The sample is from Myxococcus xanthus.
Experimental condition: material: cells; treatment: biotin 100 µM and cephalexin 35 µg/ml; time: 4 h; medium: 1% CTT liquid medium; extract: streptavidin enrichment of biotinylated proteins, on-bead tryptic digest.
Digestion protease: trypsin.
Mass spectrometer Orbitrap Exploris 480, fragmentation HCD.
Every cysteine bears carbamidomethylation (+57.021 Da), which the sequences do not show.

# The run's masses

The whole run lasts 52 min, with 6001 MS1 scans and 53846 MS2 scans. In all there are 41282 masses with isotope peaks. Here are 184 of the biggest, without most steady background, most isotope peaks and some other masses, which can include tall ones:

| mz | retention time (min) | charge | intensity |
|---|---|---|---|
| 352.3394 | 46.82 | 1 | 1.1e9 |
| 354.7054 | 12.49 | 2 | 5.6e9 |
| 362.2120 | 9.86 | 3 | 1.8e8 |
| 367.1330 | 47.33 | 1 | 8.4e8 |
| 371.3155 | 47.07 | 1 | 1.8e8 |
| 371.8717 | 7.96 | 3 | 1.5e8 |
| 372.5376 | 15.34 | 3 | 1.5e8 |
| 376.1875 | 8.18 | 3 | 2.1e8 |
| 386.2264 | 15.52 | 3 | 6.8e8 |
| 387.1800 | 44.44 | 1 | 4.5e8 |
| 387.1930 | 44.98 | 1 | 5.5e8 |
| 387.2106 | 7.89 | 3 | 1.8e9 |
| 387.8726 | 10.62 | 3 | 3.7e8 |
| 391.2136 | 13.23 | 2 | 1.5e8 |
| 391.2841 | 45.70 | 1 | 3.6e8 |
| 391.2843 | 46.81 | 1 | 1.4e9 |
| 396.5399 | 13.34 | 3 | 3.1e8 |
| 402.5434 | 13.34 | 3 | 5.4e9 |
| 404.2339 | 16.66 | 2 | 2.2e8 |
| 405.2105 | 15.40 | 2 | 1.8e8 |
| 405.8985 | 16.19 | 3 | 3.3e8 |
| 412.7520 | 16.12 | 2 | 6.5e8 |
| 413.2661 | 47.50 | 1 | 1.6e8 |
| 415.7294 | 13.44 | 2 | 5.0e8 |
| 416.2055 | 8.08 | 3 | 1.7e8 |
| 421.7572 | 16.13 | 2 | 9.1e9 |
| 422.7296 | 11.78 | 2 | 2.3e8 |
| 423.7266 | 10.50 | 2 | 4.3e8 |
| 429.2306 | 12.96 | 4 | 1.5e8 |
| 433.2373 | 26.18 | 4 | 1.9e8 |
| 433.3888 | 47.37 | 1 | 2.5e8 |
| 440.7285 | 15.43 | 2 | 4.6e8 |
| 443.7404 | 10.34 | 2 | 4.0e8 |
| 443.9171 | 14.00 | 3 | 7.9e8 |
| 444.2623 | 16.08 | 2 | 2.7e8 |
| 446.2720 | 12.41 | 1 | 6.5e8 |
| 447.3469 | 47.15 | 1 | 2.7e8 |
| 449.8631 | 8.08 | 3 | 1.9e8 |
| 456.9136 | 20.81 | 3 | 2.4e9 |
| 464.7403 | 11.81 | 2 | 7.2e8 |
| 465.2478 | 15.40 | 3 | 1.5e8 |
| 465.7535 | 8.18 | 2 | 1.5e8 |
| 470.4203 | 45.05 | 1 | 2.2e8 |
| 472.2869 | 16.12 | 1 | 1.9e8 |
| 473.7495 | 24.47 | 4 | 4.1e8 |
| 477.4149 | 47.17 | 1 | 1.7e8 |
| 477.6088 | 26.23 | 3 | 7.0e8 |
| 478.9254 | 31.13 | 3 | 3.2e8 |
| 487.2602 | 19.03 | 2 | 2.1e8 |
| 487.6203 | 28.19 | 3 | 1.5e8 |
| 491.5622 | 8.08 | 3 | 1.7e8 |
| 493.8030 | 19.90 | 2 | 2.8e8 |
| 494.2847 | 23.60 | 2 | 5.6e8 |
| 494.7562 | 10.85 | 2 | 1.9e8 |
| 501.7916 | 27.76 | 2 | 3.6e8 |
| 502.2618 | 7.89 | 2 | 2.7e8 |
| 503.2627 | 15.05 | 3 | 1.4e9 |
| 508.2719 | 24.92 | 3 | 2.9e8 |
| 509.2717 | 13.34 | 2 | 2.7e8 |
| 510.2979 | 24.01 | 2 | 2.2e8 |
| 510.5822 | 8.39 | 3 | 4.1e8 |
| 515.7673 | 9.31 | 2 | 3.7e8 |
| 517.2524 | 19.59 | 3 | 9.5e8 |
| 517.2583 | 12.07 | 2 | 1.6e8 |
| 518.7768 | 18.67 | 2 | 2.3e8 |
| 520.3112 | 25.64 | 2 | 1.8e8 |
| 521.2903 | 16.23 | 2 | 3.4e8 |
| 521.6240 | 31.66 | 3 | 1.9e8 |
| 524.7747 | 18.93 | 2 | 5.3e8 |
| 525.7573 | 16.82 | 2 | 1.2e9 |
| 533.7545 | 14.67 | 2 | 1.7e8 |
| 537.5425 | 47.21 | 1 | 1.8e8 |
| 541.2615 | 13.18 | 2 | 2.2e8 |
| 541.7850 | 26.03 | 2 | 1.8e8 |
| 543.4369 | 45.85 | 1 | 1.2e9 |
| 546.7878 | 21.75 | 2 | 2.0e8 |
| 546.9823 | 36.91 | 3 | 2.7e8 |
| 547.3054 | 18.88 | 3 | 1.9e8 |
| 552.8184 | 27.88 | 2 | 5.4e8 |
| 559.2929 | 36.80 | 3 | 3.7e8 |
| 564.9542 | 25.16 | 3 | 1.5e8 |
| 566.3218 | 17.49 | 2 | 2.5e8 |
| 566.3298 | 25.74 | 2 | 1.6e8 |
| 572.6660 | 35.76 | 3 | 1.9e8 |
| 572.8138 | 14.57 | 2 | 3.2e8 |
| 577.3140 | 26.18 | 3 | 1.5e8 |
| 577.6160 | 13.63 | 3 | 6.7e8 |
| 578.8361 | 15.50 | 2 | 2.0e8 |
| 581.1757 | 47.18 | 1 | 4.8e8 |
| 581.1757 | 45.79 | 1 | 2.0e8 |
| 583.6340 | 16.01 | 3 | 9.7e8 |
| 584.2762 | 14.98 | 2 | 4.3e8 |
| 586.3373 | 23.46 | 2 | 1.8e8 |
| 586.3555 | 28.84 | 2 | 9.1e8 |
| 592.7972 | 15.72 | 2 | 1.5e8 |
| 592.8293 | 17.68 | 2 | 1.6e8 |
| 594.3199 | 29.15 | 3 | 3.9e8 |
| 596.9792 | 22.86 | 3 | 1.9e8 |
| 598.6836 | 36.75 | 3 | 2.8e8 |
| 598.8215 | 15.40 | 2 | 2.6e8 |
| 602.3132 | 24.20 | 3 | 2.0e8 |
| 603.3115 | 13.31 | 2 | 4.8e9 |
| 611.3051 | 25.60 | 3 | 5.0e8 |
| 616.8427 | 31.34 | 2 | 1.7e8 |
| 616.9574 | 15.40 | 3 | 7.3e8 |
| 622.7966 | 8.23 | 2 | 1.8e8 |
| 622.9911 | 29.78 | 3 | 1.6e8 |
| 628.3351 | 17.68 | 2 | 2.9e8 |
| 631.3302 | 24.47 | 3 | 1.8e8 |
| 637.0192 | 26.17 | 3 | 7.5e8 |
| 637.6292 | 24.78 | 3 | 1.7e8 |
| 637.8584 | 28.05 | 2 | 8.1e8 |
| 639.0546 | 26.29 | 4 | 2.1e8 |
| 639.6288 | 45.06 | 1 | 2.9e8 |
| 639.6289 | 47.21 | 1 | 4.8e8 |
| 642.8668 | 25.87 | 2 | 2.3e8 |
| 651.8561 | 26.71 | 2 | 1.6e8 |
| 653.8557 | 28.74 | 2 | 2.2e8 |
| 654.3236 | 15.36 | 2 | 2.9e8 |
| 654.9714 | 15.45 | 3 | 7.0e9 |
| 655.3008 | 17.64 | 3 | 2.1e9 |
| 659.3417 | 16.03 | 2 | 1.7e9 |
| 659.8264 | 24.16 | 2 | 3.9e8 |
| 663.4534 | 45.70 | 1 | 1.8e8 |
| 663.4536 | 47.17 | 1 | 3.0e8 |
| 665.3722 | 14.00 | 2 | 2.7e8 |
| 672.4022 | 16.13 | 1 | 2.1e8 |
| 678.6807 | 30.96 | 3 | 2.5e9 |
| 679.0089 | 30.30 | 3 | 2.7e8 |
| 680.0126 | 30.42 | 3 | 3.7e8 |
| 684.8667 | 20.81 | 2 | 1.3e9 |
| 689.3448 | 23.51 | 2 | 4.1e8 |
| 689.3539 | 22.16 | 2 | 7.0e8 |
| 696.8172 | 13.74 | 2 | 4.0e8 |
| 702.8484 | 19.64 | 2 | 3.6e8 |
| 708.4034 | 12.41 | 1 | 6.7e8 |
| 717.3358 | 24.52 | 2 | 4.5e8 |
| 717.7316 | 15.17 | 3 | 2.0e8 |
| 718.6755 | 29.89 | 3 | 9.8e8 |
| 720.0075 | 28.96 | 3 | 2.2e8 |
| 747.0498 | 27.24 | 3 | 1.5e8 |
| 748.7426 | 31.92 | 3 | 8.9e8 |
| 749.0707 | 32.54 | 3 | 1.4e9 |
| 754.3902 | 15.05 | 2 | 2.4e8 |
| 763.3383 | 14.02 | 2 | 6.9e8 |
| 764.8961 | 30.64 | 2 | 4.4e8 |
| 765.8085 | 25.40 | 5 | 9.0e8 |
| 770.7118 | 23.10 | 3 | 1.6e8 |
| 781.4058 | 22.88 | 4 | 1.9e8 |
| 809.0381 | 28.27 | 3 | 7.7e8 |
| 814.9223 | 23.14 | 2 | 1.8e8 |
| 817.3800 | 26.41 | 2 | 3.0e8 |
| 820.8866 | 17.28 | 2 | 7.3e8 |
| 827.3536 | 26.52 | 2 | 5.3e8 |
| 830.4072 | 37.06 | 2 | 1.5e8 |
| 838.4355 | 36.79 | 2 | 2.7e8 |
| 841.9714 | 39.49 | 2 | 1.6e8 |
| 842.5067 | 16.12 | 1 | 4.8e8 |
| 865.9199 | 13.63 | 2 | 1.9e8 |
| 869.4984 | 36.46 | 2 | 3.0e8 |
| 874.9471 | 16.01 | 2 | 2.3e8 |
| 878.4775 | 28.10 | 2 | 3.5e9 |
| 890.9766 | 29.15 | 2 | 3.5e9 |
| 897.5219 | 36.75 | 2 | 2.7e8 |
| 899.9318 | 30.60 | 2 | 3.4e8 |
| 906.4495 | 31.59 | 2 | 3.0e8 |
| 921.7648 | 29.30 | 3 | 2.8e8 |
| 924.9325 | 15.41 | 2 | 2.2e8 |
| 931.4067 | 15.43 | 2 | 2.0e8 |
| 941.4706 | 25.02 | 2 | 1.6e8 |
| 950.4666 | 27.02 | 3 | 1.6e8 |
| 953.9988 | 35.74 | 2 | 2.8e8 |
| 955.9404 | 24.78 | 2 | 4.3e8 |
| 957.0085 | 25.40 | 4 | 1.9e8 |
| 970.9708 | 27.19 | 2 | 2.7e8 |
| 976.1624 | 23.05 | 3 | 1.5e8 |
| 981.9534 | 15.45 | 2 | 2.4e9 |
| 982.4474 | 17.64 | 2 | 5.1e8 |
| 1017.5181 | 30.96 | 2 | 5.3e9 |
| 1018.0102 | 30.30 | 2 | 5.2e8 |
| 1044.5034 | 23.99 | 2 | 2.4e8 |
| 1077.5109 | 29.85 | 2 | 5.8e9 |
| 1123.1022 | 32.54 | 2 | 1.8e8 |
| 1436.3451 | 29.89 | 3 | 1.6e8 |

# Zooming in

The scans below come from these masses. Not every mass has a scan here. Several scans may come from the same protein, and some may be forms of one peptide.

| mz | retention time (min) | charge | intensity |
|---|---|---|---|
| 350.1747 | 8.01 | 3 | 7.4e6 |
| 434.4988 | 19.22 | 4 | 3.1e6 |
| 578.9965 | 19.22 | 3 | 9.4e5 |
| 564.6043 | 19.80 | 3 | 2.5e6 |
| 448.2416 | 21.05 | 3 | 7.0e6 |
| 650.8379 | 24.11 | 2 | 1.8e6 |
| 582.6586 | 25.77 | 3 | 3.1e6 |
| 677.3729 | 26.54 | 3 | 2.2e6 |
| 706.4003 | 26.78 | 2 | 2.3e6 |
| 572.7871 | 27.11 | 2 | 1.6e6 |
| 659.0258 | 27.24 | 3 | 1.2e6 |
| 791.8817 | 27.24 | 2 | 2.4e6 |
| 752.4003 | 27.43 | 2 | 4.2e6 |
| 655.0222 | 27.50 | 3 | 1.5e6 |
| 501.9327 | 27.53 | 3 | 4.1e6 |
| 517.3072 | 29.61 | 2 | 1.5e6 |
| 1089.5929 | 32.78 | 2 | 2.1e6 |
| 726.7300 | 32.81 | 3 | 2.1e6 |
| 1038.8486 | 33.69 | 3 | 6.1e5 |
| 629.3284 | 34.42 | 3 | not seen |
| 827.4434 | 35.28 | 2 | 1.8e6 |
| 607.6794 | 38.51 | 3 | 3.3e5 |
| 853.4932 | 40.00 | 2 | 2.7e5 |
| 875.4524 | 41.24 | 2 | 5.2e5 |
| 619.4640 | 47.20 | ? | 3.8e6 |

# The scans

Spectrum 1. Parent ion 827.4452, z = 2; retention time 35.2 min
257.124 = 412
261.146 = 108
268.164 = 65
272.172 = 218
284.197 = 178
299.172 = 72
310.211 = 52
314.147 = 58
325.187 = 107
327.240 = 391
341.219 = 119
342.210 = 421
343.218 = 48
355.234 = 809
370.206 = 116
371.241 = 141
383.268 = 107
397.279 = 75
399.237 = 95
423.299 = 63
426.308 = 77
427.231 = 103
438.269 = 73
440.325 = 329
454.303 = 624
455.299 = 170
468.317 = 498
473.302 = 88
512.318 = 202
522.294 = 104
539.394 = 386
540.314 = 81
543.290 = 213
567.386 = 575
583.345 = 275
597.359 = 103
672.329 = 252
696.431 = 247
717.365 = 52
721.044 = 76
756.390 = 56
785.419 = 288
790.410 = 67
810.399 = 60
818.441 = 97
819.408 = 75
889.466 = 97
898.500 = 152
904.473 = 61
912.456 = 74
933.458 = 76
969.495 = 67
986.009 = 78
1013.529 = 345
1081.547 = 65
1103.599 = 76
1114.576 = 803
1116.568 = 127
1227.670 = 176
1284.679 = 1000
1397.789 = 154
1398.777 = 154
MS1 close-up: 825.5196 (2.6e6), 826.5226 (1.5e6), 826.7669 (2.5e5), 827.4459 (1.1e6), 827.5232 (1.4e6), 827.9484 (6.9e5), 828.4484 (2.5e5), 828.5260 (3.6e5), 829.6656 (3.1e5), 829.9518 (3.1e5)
Assignments: y2+ +PR 272.172 | y3+ +V 371.241 | y5+ +GD 543.290 | y6+ +E 672.329 | y7+ +L 785.419 | y8+ +L 898.500 | y9+ +D 1013.529 | y10+ +T 1114.576 | y11+ +L 1227.670 | y12+ +G 1284.679 | b4+ 257.124 | b5+ +L 370.206 | b6+ +G 427.231 | b7+ +L 540.314 | b9+ +TD 756.390 | a6+ 399.237 | a7+ 512.318 | parent-H2O++ 818.441 | internal-LGL 284.197 | internal-GALG 299.172 | internal-ALGL 355.234
Match: GAGALGLTDLLEGDVPR
Posterior probability: 0.99
Not ruled out: n/a

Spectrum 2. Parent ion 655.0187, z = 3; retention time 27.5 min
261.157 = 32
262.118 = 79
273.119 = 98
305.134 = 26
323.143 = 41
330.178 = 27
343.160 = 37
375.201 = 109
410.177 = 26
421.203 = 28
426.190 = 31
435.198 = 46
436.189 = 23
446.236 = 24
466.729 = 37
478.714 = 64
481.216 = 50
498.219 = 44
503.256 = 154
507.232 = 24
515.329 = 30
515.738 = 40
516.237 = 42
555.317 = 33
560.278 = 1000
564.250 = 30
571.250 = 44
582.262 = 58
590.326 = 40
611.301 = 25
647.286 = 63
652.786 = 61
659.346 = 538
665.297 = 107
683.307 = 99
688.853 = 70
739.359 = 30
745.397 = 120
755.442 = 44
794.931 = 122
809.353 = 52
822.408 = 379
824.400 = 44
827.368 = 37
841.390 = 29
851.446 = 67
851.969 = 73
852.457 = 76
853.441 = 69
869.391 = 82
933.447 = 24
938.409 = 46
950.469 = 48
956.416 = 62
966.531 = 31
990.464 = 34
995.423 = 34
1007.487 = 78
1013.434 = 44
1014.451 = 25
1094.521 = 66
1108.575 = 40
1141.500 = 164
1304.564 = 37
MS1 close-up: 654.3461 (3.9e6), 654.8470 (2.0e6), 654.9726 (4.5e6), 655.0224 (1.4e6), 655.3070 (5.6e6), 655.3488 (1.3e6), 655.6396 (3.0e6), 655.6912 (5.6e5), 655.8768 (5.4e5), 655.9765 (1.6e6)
Assignments: y5+ 515.329 | y13++ 688.853 | y14++ +I 745.397 | y15++ +V 794.931 | b2+ +NF 262.118 | b3+ +L 375.201
Match: NFLVIANHSSHLDAGLVR
Posterior probability: 0.90
Not ruled out: n/a
Likely interfering peptide: NAHSATTWSGQYVGGAEAR (3+, m/z 654.97): b4+ 410.177 | y4+ 446.236 | b5+ 481.216 | y5+ 503.256 | y6+ 560.278 | b6+ 582.262 | y7+ 659.346 | b7+ 683.307 | y8+ 822.408 | b8+ 869.391 | y9+ 950.469 | b9+ 956.416 | y10+ 1007.487 | y11+ 1094.521 | b11+ 1141.500 | b12+ 1304.564

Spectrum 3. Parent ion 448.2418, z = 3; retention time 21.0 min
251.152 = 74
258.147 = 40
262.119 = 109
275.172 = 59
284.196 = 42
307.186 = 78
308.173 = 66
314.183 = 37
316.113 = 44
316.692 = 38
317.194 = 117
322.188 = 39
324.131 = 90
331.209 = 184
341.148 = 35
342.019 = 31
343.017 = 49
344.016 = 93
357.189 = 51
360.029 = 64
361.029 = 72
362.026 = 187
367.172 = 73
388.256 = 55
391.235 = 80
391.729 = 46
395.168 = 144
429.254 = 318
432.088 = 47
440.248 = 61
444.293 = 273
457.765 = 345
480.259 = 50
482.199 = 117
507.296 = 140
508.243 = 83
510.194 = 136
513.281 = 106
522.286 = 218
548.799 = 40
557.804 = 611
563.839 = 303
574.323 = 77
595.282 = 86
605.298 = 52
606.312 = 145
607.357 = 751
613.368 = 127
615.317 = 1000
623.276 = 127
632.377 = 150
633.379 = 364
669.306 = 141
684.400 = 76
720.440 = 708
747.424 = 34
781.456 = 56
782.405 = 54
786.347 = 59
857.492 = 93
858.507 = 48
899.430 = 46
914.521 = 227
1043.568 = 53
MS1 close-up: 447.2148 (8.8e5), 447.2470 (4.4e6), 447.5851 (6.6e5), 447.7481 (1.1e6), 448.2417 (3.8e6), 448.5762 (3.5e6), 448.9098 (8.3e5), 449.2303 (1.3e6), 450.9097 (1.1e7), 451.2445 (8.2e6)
Assignments: y3+ +VGR 331.209 | y4+ +L 444.293 | y5+ +Y 607.357 | y6+ +L 720.440 | y7+ +H 857.492 | y7++ 429.254 | y8+ +G 914.521 | y8++ 457.765 | y9+ +E 1043.568 | y9++ 522.286 | y10++ +A 557.804 | y11++ +D 615.317 | b6+ 623.276 | b8+ +LY 899.430 | y3-NH3+ 314.183 | y9-H2O++ 513.281 | y10-H2O++ 548.799 | y11-H2O++ 606.312 | a6+ 595.282 | internal-HL 251.152 | internal-GHL 308.173 | internal-DAE 316.113 | internal-EGH 324.131 | internal-AEGH 395.168
Match: LDAEGHLYLVGR
Posterior probability: 0.99
Not ruled out: n/a

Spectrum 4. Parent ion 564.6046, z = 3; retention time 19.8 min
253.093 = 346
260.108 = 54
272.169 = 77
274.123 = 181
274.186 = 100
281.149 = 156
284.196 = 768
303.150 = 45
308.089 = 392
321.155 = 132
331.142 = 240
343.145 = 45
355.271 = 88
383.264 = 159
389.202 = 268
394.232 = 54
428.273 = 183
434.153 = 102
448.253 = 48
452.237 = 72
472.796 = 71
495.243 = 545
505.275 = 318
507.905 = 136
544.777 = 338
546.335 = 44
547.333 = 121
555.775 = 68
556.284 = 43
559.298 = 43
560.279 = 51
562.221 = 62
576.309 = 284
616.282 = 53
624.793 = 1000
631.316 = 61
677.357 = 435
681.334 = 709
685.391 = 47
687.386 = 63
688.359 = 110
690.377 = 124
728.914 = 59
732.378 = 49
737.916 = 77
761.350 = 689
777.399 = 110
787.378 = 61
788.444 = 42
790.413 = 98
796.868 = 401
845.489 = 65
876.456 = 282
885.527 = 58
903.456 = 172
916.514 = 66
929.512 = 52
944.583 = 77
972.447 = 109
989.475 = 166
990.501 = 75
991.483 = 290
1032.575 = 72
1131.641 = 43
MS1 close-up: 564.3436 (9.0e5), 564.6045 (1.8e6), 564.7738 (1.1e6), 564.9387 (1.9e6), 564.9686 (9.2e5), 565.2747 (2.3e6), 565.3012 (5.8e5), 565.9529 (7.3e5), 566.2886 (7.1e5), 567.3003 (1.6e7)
Assignments: y2+ +PR 272.169 | y3+ +R 428.273 | y6+ +YAD 777.399 | y6++ 389.202 | y8+ +PD 989.475 | y8++ 495.243 | y9++ +V 544.777 | y10++ +C 624.793 | y11++ +L 681.334 | y12++ +C 761.350 | y12+++ 507.905 | y13++ +A 796.868 | b3+ +VAC 331.142 | y8-NH3+ 972.447 | y10-NH3++ 616.282 | a3+ 303.150 | internal-CV 260.108 | internal-CL 274.123 | internal-CLC 434.153
Match: VACLCVPDYADRPR
Posterior probability: 0.99
Not ruled out: n/a

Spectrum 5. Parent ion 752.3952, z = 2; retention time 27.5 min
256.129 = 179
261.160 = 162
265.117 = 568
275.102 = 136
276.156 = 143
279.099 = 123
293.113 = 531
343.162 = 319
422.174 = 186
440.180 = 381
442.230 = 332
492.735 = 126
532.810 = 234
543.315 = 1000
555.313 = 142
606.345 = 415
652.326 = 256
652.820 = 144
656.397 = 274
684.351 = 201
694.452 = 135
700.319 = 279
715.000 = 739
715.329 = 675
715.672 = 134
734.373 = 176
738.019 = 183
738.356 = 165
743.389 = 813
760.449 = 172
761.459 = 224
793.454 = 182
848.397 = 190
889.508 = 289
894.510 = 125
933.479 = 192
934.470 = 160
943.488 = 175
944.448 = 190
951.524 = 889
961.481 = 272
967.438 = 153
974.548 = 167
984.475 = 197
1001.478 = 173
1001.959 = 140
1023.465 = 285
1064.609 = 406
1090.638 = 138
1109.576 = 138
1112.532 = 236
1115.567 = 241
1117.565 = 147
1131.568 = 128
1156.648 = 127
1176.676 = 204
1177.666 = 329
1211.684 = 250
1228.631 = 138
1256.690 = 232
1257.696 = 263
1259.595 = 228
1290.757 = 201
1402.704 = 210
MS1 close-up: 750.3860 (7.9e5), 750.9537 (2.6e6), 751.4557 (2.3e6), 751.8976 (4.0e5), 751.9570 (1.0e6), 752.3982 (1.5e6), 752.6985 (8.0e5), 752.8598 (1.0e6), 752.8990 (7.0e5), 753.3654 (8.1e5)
Assignments: y2+ +EK 276.156 | y5+ +PGL 543.315 | y6+ +L 656.397 | y7+ +H 793.454 | y8+ +T 894.510 | y9+ +G 951.524 | y10+ +L 1064.609 | y10++ 532.810 | y11+ +F 1211.684 | y11++ 606.345 | b2+ +EY 293.113 | b3+ +F 440.180 | b7+ 848.397 | b8+ +L 961.481 | b10+ +PG 1115.567 | b11+ +L 1228.631 | b2-H2O+ 275.102 | b3-H2O+ 422.174 | a2+ 265.117 | a8+ 933.479 | parent-H2O++ 743.389 | internal-FL 261.160
Match: EYFLGTHLPGLEK
Posterior probability: 0.99
Not ruled out: n/a

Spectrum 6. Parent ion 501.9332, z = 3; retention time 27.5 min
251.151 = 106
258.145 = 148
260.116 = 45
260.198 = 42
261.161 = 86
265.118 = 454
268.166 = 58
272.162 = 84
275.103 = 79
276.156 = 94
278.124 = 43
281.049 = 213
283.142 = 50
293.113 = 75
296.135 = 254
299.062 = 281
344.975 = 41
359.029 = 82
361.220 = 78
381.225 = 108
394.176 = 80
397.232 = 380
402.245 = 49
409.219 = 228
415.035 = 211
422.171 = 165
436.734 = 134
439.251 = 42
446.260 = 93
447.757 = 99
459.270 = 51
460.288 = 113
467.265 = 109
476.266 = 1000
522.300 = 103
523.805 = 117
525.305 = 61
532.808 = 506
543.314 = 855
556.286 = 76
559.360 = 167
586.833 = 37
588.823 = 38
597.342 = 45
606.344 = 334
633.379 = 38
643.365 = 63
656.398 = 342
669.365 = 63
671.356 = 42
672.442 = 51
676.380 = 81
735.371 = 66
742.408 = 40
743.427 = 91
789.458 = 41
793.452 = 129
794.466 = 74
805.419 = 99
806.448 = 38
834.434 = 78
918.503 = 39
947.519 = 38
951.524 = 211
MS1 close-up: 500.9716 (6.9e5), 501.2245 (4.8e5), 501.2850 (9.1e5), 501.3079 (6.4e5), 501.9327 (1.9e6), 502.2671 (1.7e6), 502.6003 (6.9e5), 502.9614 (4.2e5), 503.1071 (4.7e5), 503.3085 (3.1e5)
Same neutral mass as scan 5, at another charge and at about the same time. Shared peaks include scan 5's b2+, y2+, y5+, y6+, y7+, y9+, y10++ and y11++.
Assignments: y2+ +EK 276.156 | y4+ +GL 446.260 | y5+ +P 543.314 | y5++ 272.162 | y6+ +L 656.398 | y7+ +H 793.452 | y7++ 397.232 | y8++ +T 447.757 | y9+ +G 951.524 | y9++ 476.266 | y10++ +L 532.808 | y11++ +F 606.344 | b2+ +EY 293.113 | y2-H2O+ 258.145 | y5-H2O+ 525.305 | y9-H2O++ 467.265 | y10-H2O++ 523.805 | y11-H2O++ 597.342 | b2-H2O+ 275.103 | b3-H2O+ 422.171 | a2+ 265.118 | internal-HL 251.151 | internal-FL 261.161 | internal-LPG 268.166 | internal-GTH-H2O 278.124 | internal-GTH 296.135 | internal-LGTH 409.219
Match: EYFLGTHLPGLEK
Posterior probability: 0.99
Not ruled out: n/a
Likely interfering peptide: KYASIGDVIVVSVR (3+, m/z 502.63): y3+ 361.220 | y4+ 460.288 | y5+ 559.360 | y6+ 672.442 | b7+ 735.371 | b8+ 834.434 | b9+ 947.519

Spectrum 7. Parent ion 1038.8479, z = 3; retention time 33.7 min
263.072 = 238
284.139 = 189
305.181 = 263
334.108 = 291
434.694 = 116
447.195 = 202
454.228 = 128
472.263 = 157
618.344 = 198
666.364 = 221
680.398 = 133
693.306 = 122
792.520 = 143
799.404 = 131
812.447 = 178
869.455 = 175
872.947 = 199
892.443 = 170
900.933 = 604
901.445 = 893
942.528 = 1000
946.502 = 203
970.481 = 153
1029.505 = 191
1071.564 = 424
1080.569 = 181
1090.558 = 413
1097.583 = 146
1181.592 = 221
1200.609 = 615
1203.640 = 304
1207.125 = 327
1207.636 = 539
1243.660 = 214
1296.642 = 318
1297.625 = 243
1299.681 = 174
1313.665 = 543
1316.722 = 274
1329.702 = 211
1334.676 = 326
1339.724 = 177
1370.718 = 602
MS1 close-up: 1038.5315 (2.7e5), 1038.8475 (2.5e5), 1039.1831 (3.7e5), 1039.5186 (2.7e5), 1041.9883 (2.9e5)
Assignments: y3+ +TGK 305.181 | y6+ +EAL 618.344 | y9+ +PQV 942.528 | y10+ +E 1071.564 | y11+ +E 1200.609 | y13+ +GL 1370.718 | b7+ 812.447 | b10+ +GDI 1097.583 | b12+ +TD 1313.665 | b16++ 900.933 | y16-NH3++ 892.443 | b6-NH3+ 680.398 | b10-NH3+ 1080.569 | b11-NH3+ 1181.592 | b12-NH3+ 1296.642 | internal-PW 284.139 | internal-EPQV 454.228
Match: QKVEVLDGDITDPWM(ox)GLEEPQVEALTGK selected as M+1
Posterior probability: 0.75
Not ruled out: QKVEVLDGDITDPW(ox)MGLEEPQVEALTGK selected as M+1, 0.10
Same sequence; the site is what is uncertain.

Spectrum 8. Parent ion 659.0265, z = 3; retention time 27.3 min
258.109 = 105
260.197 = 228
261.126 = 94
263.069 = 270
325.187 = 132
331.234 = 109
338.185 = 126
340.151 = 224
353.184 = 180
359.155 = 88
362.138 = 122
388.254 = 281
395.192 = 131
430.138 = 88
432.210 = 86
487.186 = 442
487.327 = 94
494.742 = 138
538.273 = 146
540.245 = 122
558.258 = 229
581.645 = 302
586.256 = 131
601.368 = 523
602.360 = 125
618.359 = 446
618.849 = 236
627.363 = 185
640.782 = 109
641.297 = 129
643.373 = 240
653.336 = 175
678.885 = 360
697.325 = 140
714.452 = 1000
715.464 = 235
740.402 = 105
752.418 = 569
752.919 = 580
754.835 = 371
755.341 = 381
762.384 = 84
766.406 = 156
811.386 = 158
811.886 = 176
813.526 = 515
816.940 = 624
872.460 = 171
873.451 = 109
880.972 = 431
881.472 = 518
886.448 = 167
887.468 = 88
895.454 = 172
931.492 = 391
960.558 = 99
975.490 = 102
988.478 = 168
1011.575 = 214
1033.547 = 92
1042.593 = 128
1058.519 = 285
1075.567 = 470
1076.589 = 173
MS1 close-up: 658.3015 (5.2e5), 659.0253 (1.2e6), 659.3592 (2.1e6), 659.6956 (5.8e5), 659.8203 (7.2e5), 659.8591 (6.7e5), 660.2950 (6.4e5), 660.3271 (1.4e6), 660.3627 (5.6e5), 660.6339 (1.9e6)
Assignments: y2+ +LK 260.197 | y3+ +A 331.234 | y9+ 1042.593 | y11++ +SR 643.373 | y12++ +A 678.885 | y13++ +F 752.418 | y14++ +E 816.940 | y15++ +Q 880.972 | y16++ +T 931.492 | y15-NH3++ 872.460 | b3-H2O+ 325.187 | internal-TQE 359.155 | y13++ iso1 752.919 | y15++ iso1 881.472
Match: ITQEFASRPPFIEQALK
Posterior probability: 0.99
Not ruled out: n/a
Likely interfering peptide: EIDM(ox)VLNVGALK (2+, m/z 659.36): y4+ 388.254 | y5+ 487.327 | y6+ 601.368 | y7+ 714.452 | y9+ 960.558 | b10+ 1058.519

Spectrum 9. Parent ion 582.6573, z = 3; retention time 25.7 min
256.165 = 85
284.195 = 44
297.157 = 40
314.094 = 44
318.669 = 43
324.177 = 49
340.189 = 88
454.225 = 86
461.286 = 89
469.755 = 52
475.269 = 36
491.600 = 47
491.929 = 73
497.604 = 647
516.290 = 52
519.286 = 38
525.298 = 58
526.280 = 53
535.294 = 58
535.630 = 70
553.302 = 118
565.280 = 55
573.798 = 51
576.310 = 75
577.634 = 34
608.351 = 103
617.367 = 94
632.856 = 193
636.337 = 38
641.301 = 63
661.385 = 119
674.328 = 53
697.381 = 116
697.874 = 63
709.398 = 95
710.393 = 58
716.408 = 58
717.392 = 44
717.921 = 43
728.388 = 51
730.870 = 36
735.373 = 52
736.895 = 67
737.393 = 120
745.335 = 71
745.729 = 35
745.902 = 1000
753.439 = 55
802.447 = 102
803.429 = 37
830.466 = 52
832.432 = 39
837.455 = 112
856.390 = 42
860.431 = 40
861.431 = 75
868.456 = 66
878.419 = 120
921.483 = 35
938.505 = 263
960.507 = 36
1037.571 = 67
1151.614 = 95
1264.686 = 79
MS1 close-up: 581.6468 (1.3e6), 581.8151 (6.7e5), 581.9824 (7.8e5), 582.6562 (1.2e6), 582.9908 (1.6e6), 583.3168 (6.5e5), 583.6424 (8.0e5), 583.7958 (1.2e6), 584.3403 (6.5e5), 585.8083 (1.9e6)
Assignments: y4+ 461.286 | y5+ +F 608.351 | y7+ +QT 837.455 | y8+ +T 938.505 | y8++ 469.755 | y9++ +V 519.286 | y10+ +N 1151.614 | y10++ 576.310 | y11+ +L 1264.686 | y11++ 632.856 | y12++ +E 697.381 | y13++ +P 745.902 | y13+++ 497.604 | y14++ +L 802.447 | y14+++ 535.294 | b3+ +AAL 256.165 | b7+ 709.398 | b10+ +VTQ 1037.571 | y8-NH3+ 921.483 | y13-H2O++ 736.895 | y13-NH3++ 737.393 | internal-LPE 340.189 | internal-PELNV 553.302 | y14+++ iso1 535.630
Match: AALPELNVTQTFTGKR
Posterior probability: 0.99
Not ruled out: n/a

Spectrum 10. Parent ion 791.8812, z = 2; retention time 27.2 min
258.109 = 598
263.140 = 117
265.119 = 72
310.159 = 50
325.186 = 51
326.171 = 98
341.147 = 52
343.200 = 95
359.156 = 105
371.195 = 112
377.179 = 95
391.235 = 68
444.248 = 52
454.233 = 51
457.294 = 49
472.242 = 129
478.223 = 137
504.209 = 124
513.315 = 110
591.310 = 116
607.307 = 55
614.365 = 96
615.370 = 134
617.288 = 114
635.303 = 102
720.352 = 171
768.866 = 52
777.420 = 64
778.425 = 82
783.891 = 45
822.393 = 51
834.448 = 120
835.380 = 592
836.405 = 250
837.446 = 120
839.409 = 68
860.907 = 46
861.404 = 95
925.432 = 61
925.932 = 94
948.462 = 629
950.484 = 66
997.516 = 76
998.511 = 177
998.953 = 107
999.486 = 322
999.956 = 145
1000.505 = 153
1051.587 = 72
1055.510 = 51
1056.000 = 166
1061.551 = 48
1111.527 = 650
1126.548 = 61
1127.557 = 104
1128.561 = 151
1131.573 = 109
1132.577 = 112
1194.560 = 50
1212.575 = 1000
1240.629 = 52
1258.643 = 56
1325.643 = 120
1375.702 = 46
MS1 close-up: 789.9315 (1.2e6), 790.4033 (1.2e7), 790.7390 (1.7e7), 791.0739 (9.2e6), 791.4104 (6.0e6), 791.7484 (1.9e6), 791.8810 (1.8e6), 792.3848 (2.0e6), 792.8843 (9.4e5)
Assignments: y3+ +SDR 377.179 | y4+ +T 478.223 | y5+ +L 591.310 | y6+ +E 720.352 | y7+ +D 835.380 | y8+ +I 948.462 | y9+ +Y 1111.527 | y10+ +T 1212.575 | b3+ +GAE 258.109 | b4+ +I 371.195 | b5+ +T 472.242 | b6+ +Y 635.303 | y10-H2O+ 1194.560 | b5-H2O+ 454.233 | b6-H2O+ 617.288 | a4+ 343.200 | a5+ 444.248 | a6+ 607.307 | internal-TY 265.119
Match: GAEITYIDELTSDR
Posterior probability: 0.99
Not ruled out: n/a
Likely interfering peptide: TKGTGVISAEDAIEYGYTGPALR (3+, m/z 790.40): y5+ 513.315 | y6+ 614.365 | y8+ 834.448 | y9+ 997.516 | y10+ 1126.548

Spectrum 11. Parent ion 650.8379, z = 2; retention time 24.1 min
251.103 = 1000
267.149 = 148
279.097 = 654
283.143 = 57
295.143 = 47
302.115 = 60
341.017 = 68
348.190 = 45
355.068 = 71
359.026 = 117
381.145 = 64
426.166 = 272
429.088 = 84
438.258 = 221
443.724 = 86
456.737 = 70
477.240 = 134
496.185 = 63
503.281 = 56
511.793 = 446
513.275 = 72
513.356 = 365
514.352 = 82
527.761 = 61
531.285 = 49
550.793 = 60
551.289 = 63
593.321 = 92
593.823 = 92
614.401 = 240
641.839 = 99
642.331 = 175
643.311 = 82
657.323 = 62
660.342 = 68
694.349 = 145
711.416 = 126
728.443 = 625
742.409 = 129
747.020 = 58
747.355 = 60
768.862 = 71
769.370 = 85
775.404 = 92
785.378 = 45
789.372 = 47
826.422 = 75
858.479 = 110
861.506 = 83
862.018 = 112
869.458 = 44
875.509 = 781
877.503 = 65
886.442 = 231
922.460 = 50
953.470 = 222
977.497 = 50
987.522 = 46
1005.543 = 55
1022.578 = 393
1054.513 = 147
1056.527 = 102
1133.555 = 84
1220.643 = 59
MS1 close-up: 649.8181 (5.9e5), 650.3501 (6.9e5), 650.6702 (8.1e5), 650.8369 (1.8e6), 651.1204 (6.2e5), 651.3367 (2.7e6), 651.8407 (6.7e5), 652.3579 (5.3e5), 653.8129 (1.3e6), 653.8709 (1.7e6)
Assignments: y4+ 513.356 | y5+ +T 614.401 | y6+ +N 728.443 | y7+ +F 875.509 | y7++ 438.258 | y8+ +F 1022.578 | y8++ 511.793 | y9++ +Y 593.321 | b2+ +DY 279.097 | b3+ +F 426.166 | y6-NH3+ 711.416 | y7-NH3+ 858.479 | y8-NH3+ 1005.543 | y8-NH3++ 503.281 | a2+ 251.103 | parent-H2O++ 641.839 | parent-NH3++ 642.331 | internal-FF-CO 267.149 | internal-FF 295.143 | y9++ iso1 593.823
Match: DYFFNTPLKR
Posterior probability: 0.99
Not ruled out: n/a
Likely interfering peptide: FVTPAQFEAYK (2+, m/z 650.83): b3+ 348.190 | y5+ 657.323 | y6+ 785.378 | y8+ 953.470 | y9+ 1054.513

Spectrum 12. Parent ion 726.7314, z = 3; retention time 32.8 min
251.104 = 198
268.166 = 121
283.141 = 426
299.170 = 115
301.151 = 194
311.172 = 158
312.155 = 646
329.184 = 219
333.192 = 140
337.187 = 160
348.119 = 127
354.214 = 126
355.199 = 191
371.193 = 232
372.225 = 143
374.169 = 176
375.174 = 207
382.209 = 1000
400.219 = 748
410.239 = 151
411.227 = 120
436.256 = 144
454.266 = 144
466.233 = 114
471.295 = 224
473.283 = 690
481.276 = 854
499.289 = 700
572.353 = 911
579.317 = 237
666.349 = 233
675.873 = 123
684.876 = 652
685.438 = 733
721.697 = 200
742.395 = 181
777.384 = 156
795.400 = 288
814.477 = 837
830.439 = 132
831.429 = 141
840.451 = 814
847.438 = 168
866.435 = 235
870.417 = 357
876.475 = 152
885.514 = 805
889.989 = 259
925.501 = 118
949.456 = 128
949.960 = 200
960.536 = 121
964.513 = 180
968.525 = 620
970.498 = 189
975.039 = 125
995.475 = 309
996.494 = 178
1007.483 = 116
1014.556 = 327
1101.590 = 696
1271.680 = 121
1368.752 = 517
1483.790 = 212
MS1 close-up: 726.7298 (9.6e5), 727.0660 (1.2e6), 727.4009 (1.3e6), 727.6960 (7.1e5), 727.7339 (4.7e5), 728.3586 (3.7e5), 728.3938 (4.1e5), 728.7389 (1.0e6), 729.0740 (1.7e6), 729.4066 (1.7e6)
Assignments: y4+ 473.283 | y5+ +V 572.353 | y6+ +L 685.438 | y7+ +E 814.477 | y8+ +A 885.514 | y9+ +E 1014.556 | y10+ +S 1101.590 | y12+ +GL 1271.680 | y13+ +P 1368.752 | y13++ 684.876 | y14+ +D 1483.790 | y14++ 742.395 | y16++ +PV 840.451 | y17++ +V 889.989 | b4+ 301.151 | b5+ +V 400.219 | b6+ +V 499.289 | b11+ 964.513 | y13-H2O++ 675.873 | b4-H2O+ 283.141 | b5-H2O+ 382.209 | b6-H2O+ 481.276 | a5+ 372.225 | a6+ 471.295 | internal-PGL 268.166 | internal-NIA 299.170 | internal-PVD 312.155 | internal-GATV 329.184 | internal-PGLS 355.199 | internal-VPVD 411.227 | internal-PVDPG 466.233 | internal-PVDPGL 579.317
Match: AGATVVPVDPGLSEAELVNIAR
Posterior probability: 0.99
Not ruled out: n/a

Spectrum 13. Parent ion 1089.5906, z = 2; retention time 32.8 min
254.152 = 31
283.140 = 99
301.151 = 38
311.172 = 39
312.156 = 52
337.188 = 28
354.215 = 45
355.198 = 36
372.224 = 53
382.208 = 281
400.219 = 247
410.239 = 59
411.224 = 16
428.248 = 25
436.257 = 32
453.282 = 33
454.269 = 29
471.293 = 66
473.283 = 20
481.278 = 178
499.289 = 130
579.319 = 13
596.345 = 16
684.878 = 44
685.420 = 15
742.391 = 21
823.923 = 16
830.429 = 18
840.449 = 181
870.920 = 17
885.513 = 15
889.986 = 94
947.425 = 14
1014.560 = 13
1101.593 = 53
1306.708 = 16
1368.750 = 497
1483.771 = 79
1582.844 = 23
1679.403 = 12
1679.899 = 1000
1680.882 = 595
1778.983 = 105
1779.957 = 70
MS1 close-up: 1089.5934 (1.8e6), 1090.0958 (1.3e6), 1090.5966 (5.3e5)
Same neutral mass as scan 12, in a different charge state and at about the same time. Recurring here: scan 12's y9+, y10+, y13+, y13++, y14+, y14++, y16++ and y17++.
Assignments: y4+ 473.283 | y8+ 885.513 | y9+ +E 1014.560 | y10+ +S 1101.593 | y13+ +PGL 1368.750 | y13++ 684.878 | y14+ +D 1483.771 | y14++ 742.391 | y15+ +V 1582.844 | y16+ +P 1679.899 | y16++ 840.449 | y17++ +V 889.986 | b4+ 301.151 | b5+ +V 400.219 | b6+ +V 499.289 | b7+ +P 596.345 | b4-H2O+ 283.140 | b5-H2O+ 382.208 | b6-H2O+ 481.278 | a5+ 372.224 | a6+ 471.293 | internal-PVD 312.156 | internal-PGLS 355.198 | internal-VPVD 411.224
Match: AGATVVPVDPGLSEAELVNIAR
Posterior probability: 0.90
Not ruled out: n/a

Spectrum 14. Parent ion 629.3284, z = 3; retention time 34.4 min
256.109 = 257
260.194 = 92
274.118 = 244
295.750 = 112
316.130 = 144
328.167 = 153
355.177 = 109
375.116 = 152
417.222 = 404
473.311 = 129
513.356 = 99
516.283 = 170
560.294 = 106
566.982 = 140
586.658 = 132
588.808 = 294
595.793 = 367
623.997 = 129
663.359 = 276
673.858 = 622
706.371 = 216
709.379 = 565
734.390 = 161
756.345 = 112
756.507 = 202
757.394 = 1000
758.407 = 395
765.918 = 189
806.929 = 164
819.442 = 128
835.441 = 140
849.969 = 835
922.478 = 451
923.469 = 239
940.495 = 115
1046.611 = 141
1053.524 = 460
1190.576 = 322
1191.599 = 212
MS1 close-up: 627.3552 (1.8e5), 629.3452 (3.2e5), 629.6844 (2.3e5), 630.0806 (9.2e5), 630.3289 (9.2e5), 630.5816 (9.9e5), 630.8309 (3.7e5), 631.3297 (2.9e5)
Assignments: y4+ 417.222 | y5+ +V 516.283 | y6+ +F 663.359 | y7+ +A 734.390 | y8+ +T 835.441 | y9+ +S 922.478 | y10+ +M 1053.524 | y11+ +H 1190.576 | y11++ 595.793 | y14++ +PLI 757.394 | y15++ +V 806.929 | b2+ +WS 274.118 | b2-H2O+ 256.109 | b3-H2O+ 355.177
Match: WSVPLIHMSTAFVAGNR
Posterior probability: 0.99
Not ruled out: n/a

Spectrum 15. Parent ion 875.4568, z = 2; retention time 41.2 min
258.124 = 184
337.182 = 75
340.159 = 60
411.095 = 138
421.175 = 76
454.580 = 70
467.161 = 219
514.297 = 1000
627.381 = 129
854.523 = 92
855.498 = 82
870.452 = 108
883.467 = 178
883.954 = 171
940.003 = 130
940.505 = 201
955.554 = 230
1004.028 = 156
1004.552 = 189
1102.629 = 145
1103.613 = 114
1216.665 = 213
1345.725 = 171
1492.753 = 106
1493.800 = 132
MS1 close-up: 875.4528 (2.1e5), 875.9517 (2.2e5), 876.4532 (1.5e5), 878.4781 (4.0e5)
Assignments: y4+ 514.297 | y5+ +I 627.381 | y7+ +NL 854.523 | y8+ +T 955.554 | y9+ +F 1102.629 | y10+ +N 1216.665 | y11+ +E 1345.725 | y12+ +F 1492.753 | b2+ +AW 258.124
Match: AWFENFTNLIPIER
Posterior probability: 0.90
Not ruled out: n/a

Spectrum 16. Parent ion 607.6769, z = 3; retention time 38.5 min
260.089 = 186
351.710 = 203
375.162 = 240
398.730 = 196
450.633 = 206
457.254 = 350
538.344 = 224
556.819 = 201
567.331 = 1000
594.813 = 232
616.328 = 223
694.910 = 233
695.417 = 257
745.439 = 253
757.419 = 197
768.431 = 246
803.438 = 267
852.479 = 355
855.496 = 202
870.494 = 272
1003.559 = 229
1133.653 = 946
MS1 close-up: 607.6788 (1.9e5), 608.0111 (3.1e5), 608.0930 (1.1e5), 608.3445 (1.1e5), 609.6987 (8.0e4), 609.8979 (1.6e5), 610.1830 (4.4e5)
Assignments: y4+ 538.344 | y6+ +WQ 852.479 | y9+ +PAL 1133.653 | y9++ 567.331 | y12++ +VGV 694.910 | y13++ +M(ox) 768.431 | y12++ iso1 695.417
Match: ITAM(ox)VGVPALWQLLHR
Posterior probability: 0.90
Not ruled out: n/a

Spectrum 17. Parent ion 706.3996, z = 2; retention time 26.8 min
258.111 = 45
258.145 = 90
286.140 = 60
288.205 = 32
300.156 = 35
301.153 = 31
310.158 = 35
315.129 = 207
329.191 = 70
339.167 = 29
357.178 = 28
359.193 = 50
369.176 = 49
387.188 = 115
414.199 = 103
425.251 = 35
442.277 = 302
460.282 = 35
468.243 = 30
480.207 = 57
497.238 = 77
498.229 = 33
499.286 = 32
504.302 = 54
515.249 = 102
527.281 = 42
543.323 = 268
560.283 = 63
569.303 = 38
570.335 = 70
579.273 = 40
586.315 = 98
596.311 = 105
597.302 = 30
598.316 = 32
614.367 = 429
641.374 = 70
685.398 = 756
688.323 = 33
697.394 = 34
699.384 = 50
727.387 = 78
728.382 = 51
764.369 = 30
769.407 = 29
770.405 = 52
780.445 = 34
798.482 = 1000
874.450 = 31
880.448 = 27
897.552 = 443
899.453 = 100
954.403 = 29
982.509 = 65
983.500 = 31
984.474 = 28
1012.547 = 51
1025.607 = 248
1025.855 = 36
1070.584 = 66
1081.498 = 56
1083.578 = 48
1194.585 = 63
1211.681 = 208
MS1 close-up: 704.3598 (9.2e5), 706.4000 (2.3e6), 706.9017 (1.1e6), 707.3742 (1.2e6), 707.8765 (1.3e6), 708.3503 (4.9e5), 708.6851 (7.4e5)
Assignments: y2+ +LR 288.205 | y4+ +PG 442.277 | y5+ +T 543.323 | y6+ +A 614.367 | y7+ +A 685.398 | y8+ +L 798.482 | y9+ +V 897.552 | y10+ +Q 1025.607 | y12+ +GE 1211.681 | b3+ +SLG 258.145 | b4+ +E 387.188 | b5+ +Q 515.249 | b7+ +VL 727.387 | y4-NH3+ 425.251 | y10-H2O++ 504.302 | b4-H2O+ 369.176 | b5-H2O+ 497.238 | b6-H2O+ 596.311 | a4+ 359.193 | parent-H2O++ 697.394 | internal-EQ 258.111 | internal-LGE 300.156 | internal-GEQ 315.129 | internal-EQV-H2O 339.167 | internal-EQV 357.178 | internal-GEQV 414.199
Match: SLGEQVLAATPGLR
Posterior probability: 0.99
Not ruled out: n/a

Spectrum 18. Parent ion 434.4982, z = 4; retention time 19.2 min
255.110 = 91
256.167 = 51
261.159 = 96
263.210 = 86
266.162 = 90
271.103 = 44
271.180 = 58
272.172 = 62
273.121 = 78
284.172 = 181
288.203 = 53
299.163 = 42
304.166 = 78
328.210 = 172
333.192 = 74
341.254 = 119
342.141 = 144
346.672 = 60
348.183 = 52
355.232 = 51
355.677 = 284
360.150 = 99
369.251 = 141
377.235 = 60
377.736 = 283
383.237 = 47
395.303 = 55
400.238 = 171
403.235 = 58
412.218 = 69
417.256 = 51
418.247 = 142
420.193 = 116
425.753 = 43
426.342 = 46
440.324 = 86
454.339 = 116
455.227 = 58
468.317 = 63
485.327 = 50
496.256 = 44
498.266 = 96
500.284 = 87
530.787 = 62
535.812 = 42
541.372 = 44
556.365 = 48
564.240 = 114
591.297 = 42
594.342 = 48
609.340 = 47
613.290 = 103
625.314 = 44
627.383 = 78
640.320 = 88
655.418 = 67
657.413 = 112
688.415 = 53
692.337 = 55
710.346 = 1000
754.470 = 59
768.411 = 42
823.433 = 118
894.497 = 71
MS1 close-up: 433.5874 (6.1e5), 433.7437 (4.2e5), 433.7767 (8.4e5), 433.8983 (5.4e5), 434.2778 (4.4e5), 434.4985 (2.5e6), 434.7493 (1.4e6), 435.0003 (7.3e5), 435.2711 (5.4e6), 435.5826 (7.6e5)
Assignments: y2+ +HK 284.172 | y3+ +V 383.237 | y4+ +D 498.266 | y5+ +D 613.290 | y6+ +P 710.346 | y6++ 355.677 | y7+ +L 823.433 | y7++ 412.218 | b3+ +IKV 341.254 | b4+ +I 454.339 | y2-H2O+ 266.162 | y6-H2O+ 692.337 | y6-H2O++ 346.672 | a4+ 426.342 | internal-GGSA 273.121 | internal-KVIV 440.324 | internal-PDDVH 564.240
Match: IKVIVSGGSALPDDVHK
Posterior probability: 0.99
Not ruled out: n/a

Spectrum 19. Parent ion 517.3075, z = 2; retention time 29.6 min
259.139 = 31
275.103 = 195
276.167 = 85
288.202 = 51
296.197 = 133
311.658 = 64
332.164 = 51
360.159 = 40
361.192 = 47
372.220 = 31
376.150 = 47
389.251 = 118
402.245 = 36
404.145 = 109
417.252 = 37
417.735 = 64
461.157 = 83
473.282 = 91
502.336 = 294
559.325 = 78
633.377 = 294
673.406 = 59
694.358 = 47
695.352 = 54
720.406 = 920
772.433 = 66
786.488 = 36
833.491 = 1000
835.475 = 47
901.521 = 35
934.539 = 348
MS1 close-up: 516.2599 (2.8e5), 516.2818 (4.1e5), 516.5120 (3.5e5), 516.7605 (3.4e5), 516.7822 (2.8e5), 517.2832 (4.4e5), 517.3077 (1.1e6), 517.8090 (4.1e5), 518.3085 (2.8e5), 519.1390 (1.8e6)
Assignments: y2+ +TR 276.167 | y3+ +L 389.251 | y4+ +L 502.336 | y5+ +M 633.377 | y6+ +S 720.406 | y7+ +L 833.491 | y7++ 417.252 | y8+ +T 934.539 | y2-NH3+ 259.139 | y3-NH3+ 372.220 | b3-H2O+ 296.197 | internal-LSM 332.164
Match: VTLSMLLTR
Posterior probability: 0.99
Not ruled out: n/a

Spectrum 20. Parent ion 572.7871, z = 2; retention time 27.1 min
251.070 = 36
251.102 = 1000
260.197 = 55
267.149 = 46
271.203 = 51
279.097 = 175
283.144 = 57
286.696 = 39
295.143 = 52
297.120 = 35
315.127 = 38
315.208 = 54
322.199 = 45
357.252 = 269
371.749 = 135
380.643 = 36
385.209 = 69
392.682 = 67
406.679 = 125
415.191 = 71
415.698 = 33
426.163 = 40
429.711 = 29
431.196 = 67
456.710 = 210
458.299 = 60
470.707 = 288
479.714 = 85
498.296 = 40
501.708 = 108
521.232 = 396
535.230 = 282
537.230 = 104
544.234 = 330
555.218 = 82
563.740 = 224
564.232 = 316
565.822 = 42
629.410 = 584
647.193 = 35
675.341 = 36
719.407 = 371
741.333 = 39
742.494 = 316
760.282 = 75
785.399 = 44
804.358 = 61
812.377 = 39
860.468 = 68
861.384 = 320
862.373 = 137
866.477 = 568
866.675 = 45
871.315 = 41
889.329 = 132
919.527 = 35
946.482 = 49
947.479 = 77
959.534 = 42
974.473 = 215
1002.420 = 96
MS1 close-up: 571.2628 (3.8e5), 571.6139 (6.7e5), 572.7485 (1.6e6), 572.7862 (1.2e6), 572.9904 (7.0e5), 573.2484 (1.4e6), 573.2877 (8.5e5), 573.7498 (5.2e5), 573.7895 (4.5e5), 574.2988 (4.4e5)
Relative to scan 11, this peptide measures about 156.10 Da lighter. The peaks in common include that scan's b2+ and b3+. Moved by the same mass: scan 11's y4+ to 357.252 (y3+ here), y5+ to 458.299 (y4+ here), y7+ to 719.407 (y6+ here), y8+ to 866.477 (y7+ here).
Assignments: y2+ +LK 260.197 | y3+ +P 357.252 | y4+ +T 458.299 | y6+ +FN 719.407 | y7+ +F 866.477 | b2+ +DY 279.097 | b3+ +F 426.163 | b4-H2O+ 555.218 | a2+ 251.102
Match: DYFFNTPLK
Posterior probability: 0.99
Not ruled out: n/a
Likely interfering peptide: ERFNAGEGIIGGVLKR (3+, m/z 572.66): y6+ 629.410 | y7+ 742.494 | b7+ 804.358 | b8+ 861.384 | b9+ 974.473

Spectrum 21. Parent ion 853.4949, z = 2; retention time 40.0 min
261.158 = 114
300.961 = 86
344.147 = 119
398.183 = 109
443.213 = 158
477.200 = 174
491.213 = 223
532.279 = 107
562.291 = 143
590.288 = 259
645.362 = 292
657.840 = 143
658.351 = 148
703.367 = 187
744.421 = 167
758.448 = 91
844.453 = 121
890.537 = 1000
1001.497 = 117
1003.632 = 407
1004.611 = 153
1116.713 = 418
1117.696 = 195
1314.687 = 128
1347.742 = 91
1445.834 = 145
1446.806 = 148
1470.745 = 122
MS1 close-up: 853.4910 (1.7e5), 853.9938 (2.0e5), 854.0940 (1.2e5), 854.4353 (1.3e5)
Assignments: y8+ 890.537 | y9+ +I 1003.632 | y10+ +L 1116.713 | y13+ +DDV 1445.834 | b2+ +FI 261.158 | b4+ +DD 491.213 | b5+ +V 590.288 | b6+ +L 703.367 | b12+ 1347.742 | a5+ 562.291 | internal-IDD 344.147 | internal-IDDV 443.213 | internal-PTSFV 532.279 | internal-PTSFVL 645.362
Match: FIDDVLIPTSFVLVK
Posterior probability: 0.90
Not ruled out: n/a

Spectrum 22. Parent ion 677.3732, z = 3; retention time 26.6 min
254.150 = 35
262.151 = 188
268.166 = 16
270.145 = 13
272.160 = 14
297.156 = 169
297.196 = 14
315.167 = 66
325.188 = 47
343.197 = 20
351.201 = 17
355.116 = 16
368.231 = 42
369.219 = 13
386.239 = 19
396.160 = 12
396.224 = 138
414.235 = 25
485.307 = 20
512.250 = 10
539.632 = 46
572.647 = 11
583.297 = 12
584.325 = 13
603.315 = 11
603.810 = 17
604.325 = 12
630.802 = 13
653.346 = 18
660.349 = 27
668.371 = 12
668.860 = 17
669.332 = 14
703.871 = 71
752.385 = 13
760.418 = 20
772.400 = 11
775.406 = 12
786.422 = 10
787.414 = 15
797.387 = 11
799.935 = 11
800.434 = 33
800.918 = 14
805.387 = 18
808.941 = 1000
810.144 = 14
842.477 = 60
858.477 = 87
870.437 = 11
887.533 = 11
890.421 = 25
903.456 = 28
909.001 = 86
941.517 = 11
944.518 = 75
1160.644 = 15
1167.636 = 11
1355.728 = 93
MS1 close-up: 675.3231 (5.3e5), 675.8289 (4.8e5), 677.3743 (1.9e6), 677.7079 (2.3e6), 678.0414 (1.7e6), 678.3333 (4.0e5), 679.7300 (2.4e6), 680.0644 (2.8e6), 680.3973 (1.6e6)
Assignments: y2+ +SR 262.151 | y9+ 903.456 | y11++ +FR 603.810 | y12++ +V 653.346 | y13++ +T 703.871 | y14++ +I 760.418 | y15++ +P 808.941 | y16++ +V 858.477 | y17++ +T 909.001 | y18++ +A 944.518 | b4+ 315.167 | b5+ +V 414.235 | y15-H2O++ 799.935 | y15-NH3++ 800.434 | b4-H2O+ 297.156 | b5-H2O+ 396.224 | a5+ 386.239 | internal-ATV-H2O 254.150 | internal-ATV 272.160 | internal-AATV 343.197
Match: AAATVPITVFRPSSVVGDSR
Posterior probability: 0.99
Not ruled out: n/a

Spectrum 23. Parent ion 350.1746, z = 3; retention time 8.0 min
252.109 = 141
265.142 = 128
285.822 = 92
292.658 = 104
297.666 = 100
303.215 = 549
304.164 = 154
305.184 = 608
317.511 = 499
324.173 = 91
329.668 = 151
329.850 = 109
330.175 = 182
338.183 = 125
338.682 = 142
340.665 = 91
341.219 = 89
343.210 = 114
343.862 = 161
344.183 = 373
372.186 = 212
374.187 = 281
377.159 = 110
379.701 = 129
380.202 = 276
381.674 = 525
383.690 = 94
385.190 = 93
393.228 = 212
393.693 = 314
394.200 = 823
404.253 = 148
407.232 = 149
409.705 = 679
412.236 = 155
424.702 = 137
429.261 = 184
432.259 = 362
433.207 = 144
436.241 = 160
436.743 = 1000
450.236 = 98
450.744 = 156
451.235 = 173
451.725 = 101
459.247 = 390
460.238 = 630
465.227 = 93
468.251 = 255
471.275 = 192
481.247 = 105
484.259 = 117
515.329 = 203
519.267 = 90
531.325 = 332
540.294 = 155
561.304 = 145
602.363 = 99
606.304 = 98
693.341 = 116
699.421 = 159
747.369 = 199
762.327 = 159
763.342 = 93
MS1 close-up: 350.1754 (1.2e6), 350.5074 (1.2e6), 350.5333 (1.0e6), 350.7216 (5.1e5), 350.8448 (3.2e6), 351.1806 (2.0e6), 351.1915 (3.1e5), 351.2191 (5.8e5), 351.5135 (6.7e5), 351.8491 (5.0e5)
Assignments: y2+ +ER 304.164 | y3+ +E 433.207 | y4+ +K 561.304 | y6+ +GE 747.369 | y6++ 374.187 | y7++ +A 409.705 | y8++ +V 459.247 | y8-H2O++ 450.236
Match: MVAGEKEER
Posterior probability: 0.90
Not ruled out: n/a

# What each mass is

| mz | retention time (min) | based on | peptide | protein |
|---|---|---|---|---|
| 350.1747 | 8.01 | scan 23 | MVAGEKEER | Long-chain-fatty-acid CoA ligase (Q1DC43) |
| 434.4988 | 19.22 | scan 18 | IKVIVSGGSALPDDVHK | Long-chain-fatty-acid CoA ligase (Q1DC43) |
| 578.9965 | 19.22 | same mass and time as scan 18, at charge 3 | IKVIVSGGSALPDDVHK | Long-chain-fatty-acid CoA ligase (Q1DC43) |
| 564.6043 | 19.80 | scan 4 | VACLCVPDYADRPR | Long-chain-fatty-acid CoA ligase (Q1DC43) |
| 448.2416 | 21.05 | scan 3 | LDAEGHLYLVGR | Long-chain-fatty-acid CoA ligase (Q1DC43) |
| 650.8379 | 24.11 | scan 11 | DYFFNTPLKR | Long-chain-fatty-acid CoA ligase (Q1DC43) |
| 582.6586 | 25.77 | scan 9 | AALPELNVTQTFTGKR | Long-chain-fatty-acid CoA ligase (Q1DC43) |
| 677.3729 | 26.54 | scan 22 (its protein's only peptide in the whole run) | AAATVPITVFRPSSVVGDSR | Thioester reductase (TE) domain-containing protein (Q1D7Z4) (rests on one peptide) |
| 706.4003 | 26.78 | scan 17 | SLGEQVLAATPGLR | Long-chain-fatty-acid CoA ligase (Q1DC43) |
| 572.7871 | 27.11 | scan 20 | DYFFNTPLK | Long-chain-fatty-acid CoA ligase (Q1DC43) |
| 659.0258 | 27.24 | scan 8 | ITQEFASRPPFIEQALK | Long-chain-fatty-acid CoA ligase (Q1DC43) |
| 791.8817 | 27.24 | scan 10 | GAEITYIDELTSDR | Long-chain-fatty-acid CoA ligase (Q1DC43) |
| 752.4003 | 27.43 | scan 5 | EYFLGTHLPGLEK | Long-chain-fatty-acid CoA ligase (Q1DC43) |
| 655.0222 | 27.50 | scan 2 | NFLVIANHSSHLDAGLVR | Long-chain-fatty-acid CoA ligase (Q1DC43) |
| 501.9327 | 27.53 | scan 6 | EYFLGTHLPGLEK | Long-chain-fatty-acid CoA ligase (Q1DC43) |
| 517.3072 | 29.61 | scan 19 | VTLSMLLTR | Long-chain-fatty-acid CoA ligase (Q1DC43) |
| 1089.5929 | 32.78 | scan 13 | AGATVVPVDPGLSEAELVNIAR | Long-chain-fatty-acid CoA ligase (Q1DC43) |
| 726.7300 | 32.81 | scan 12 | AGATVVPVDPGLSEAELVNIAR | Long-chain-fatty-acid CoA ligase (Q1DC43) |
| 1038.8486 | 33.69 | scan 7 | QKVEVLDGDITDPWM(ox)GLEEPQVEALTGK selected as M+1 (site uncertain) | Long-chain-fatty-acid CoA ligase (Q1DC43) |
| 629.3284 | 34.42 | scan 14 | WSVPLIHMSTAFVAGNR | Long-chain-fatty-acid CoA ligase (Q1DC43) |
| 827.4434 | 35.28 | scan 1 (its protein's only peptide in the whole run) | GAGALGLTDLLEGDVPR | histidine kinase (A0AAE6G7A3) (rests on one peptide) |
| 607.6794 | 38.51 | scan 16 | ITAM(ox)VGVPALWQLLHR | Long-chain-fatty-acid CoA ligase (Q1DC43) |
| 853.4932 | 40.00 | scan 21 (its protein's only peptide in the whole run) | FIDDVLIPTSFVLVK | Uncharacterized protein (Q1D9P0) (rests on one peptide) |
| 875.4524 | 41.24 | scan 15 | AWFENFTNLIPIER | Long-chain-fatty-acid CoA ligase (Q1DC43) |
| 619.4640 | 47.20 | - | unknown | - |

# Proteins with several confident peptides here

- Scans 2, 3, 4, 5, 6, 7, 8, 9, 10, 11, 12, 13, 14, 15, 16, 17, 18, 19, 20 and 23: 18 peptides of Long-chain-fatty-acid CoA ligase (MXAN_1528, Q1DC43). These scans cover residues 2-17, 30-38, 90-117, 155-171, 284-297, 529-541, 582-590, 638-659, 783-796, 806-821, 823-839, 872-888, 981-992, 1037-1050, 1264-1281 and 1298-1321 of its 1470 residues.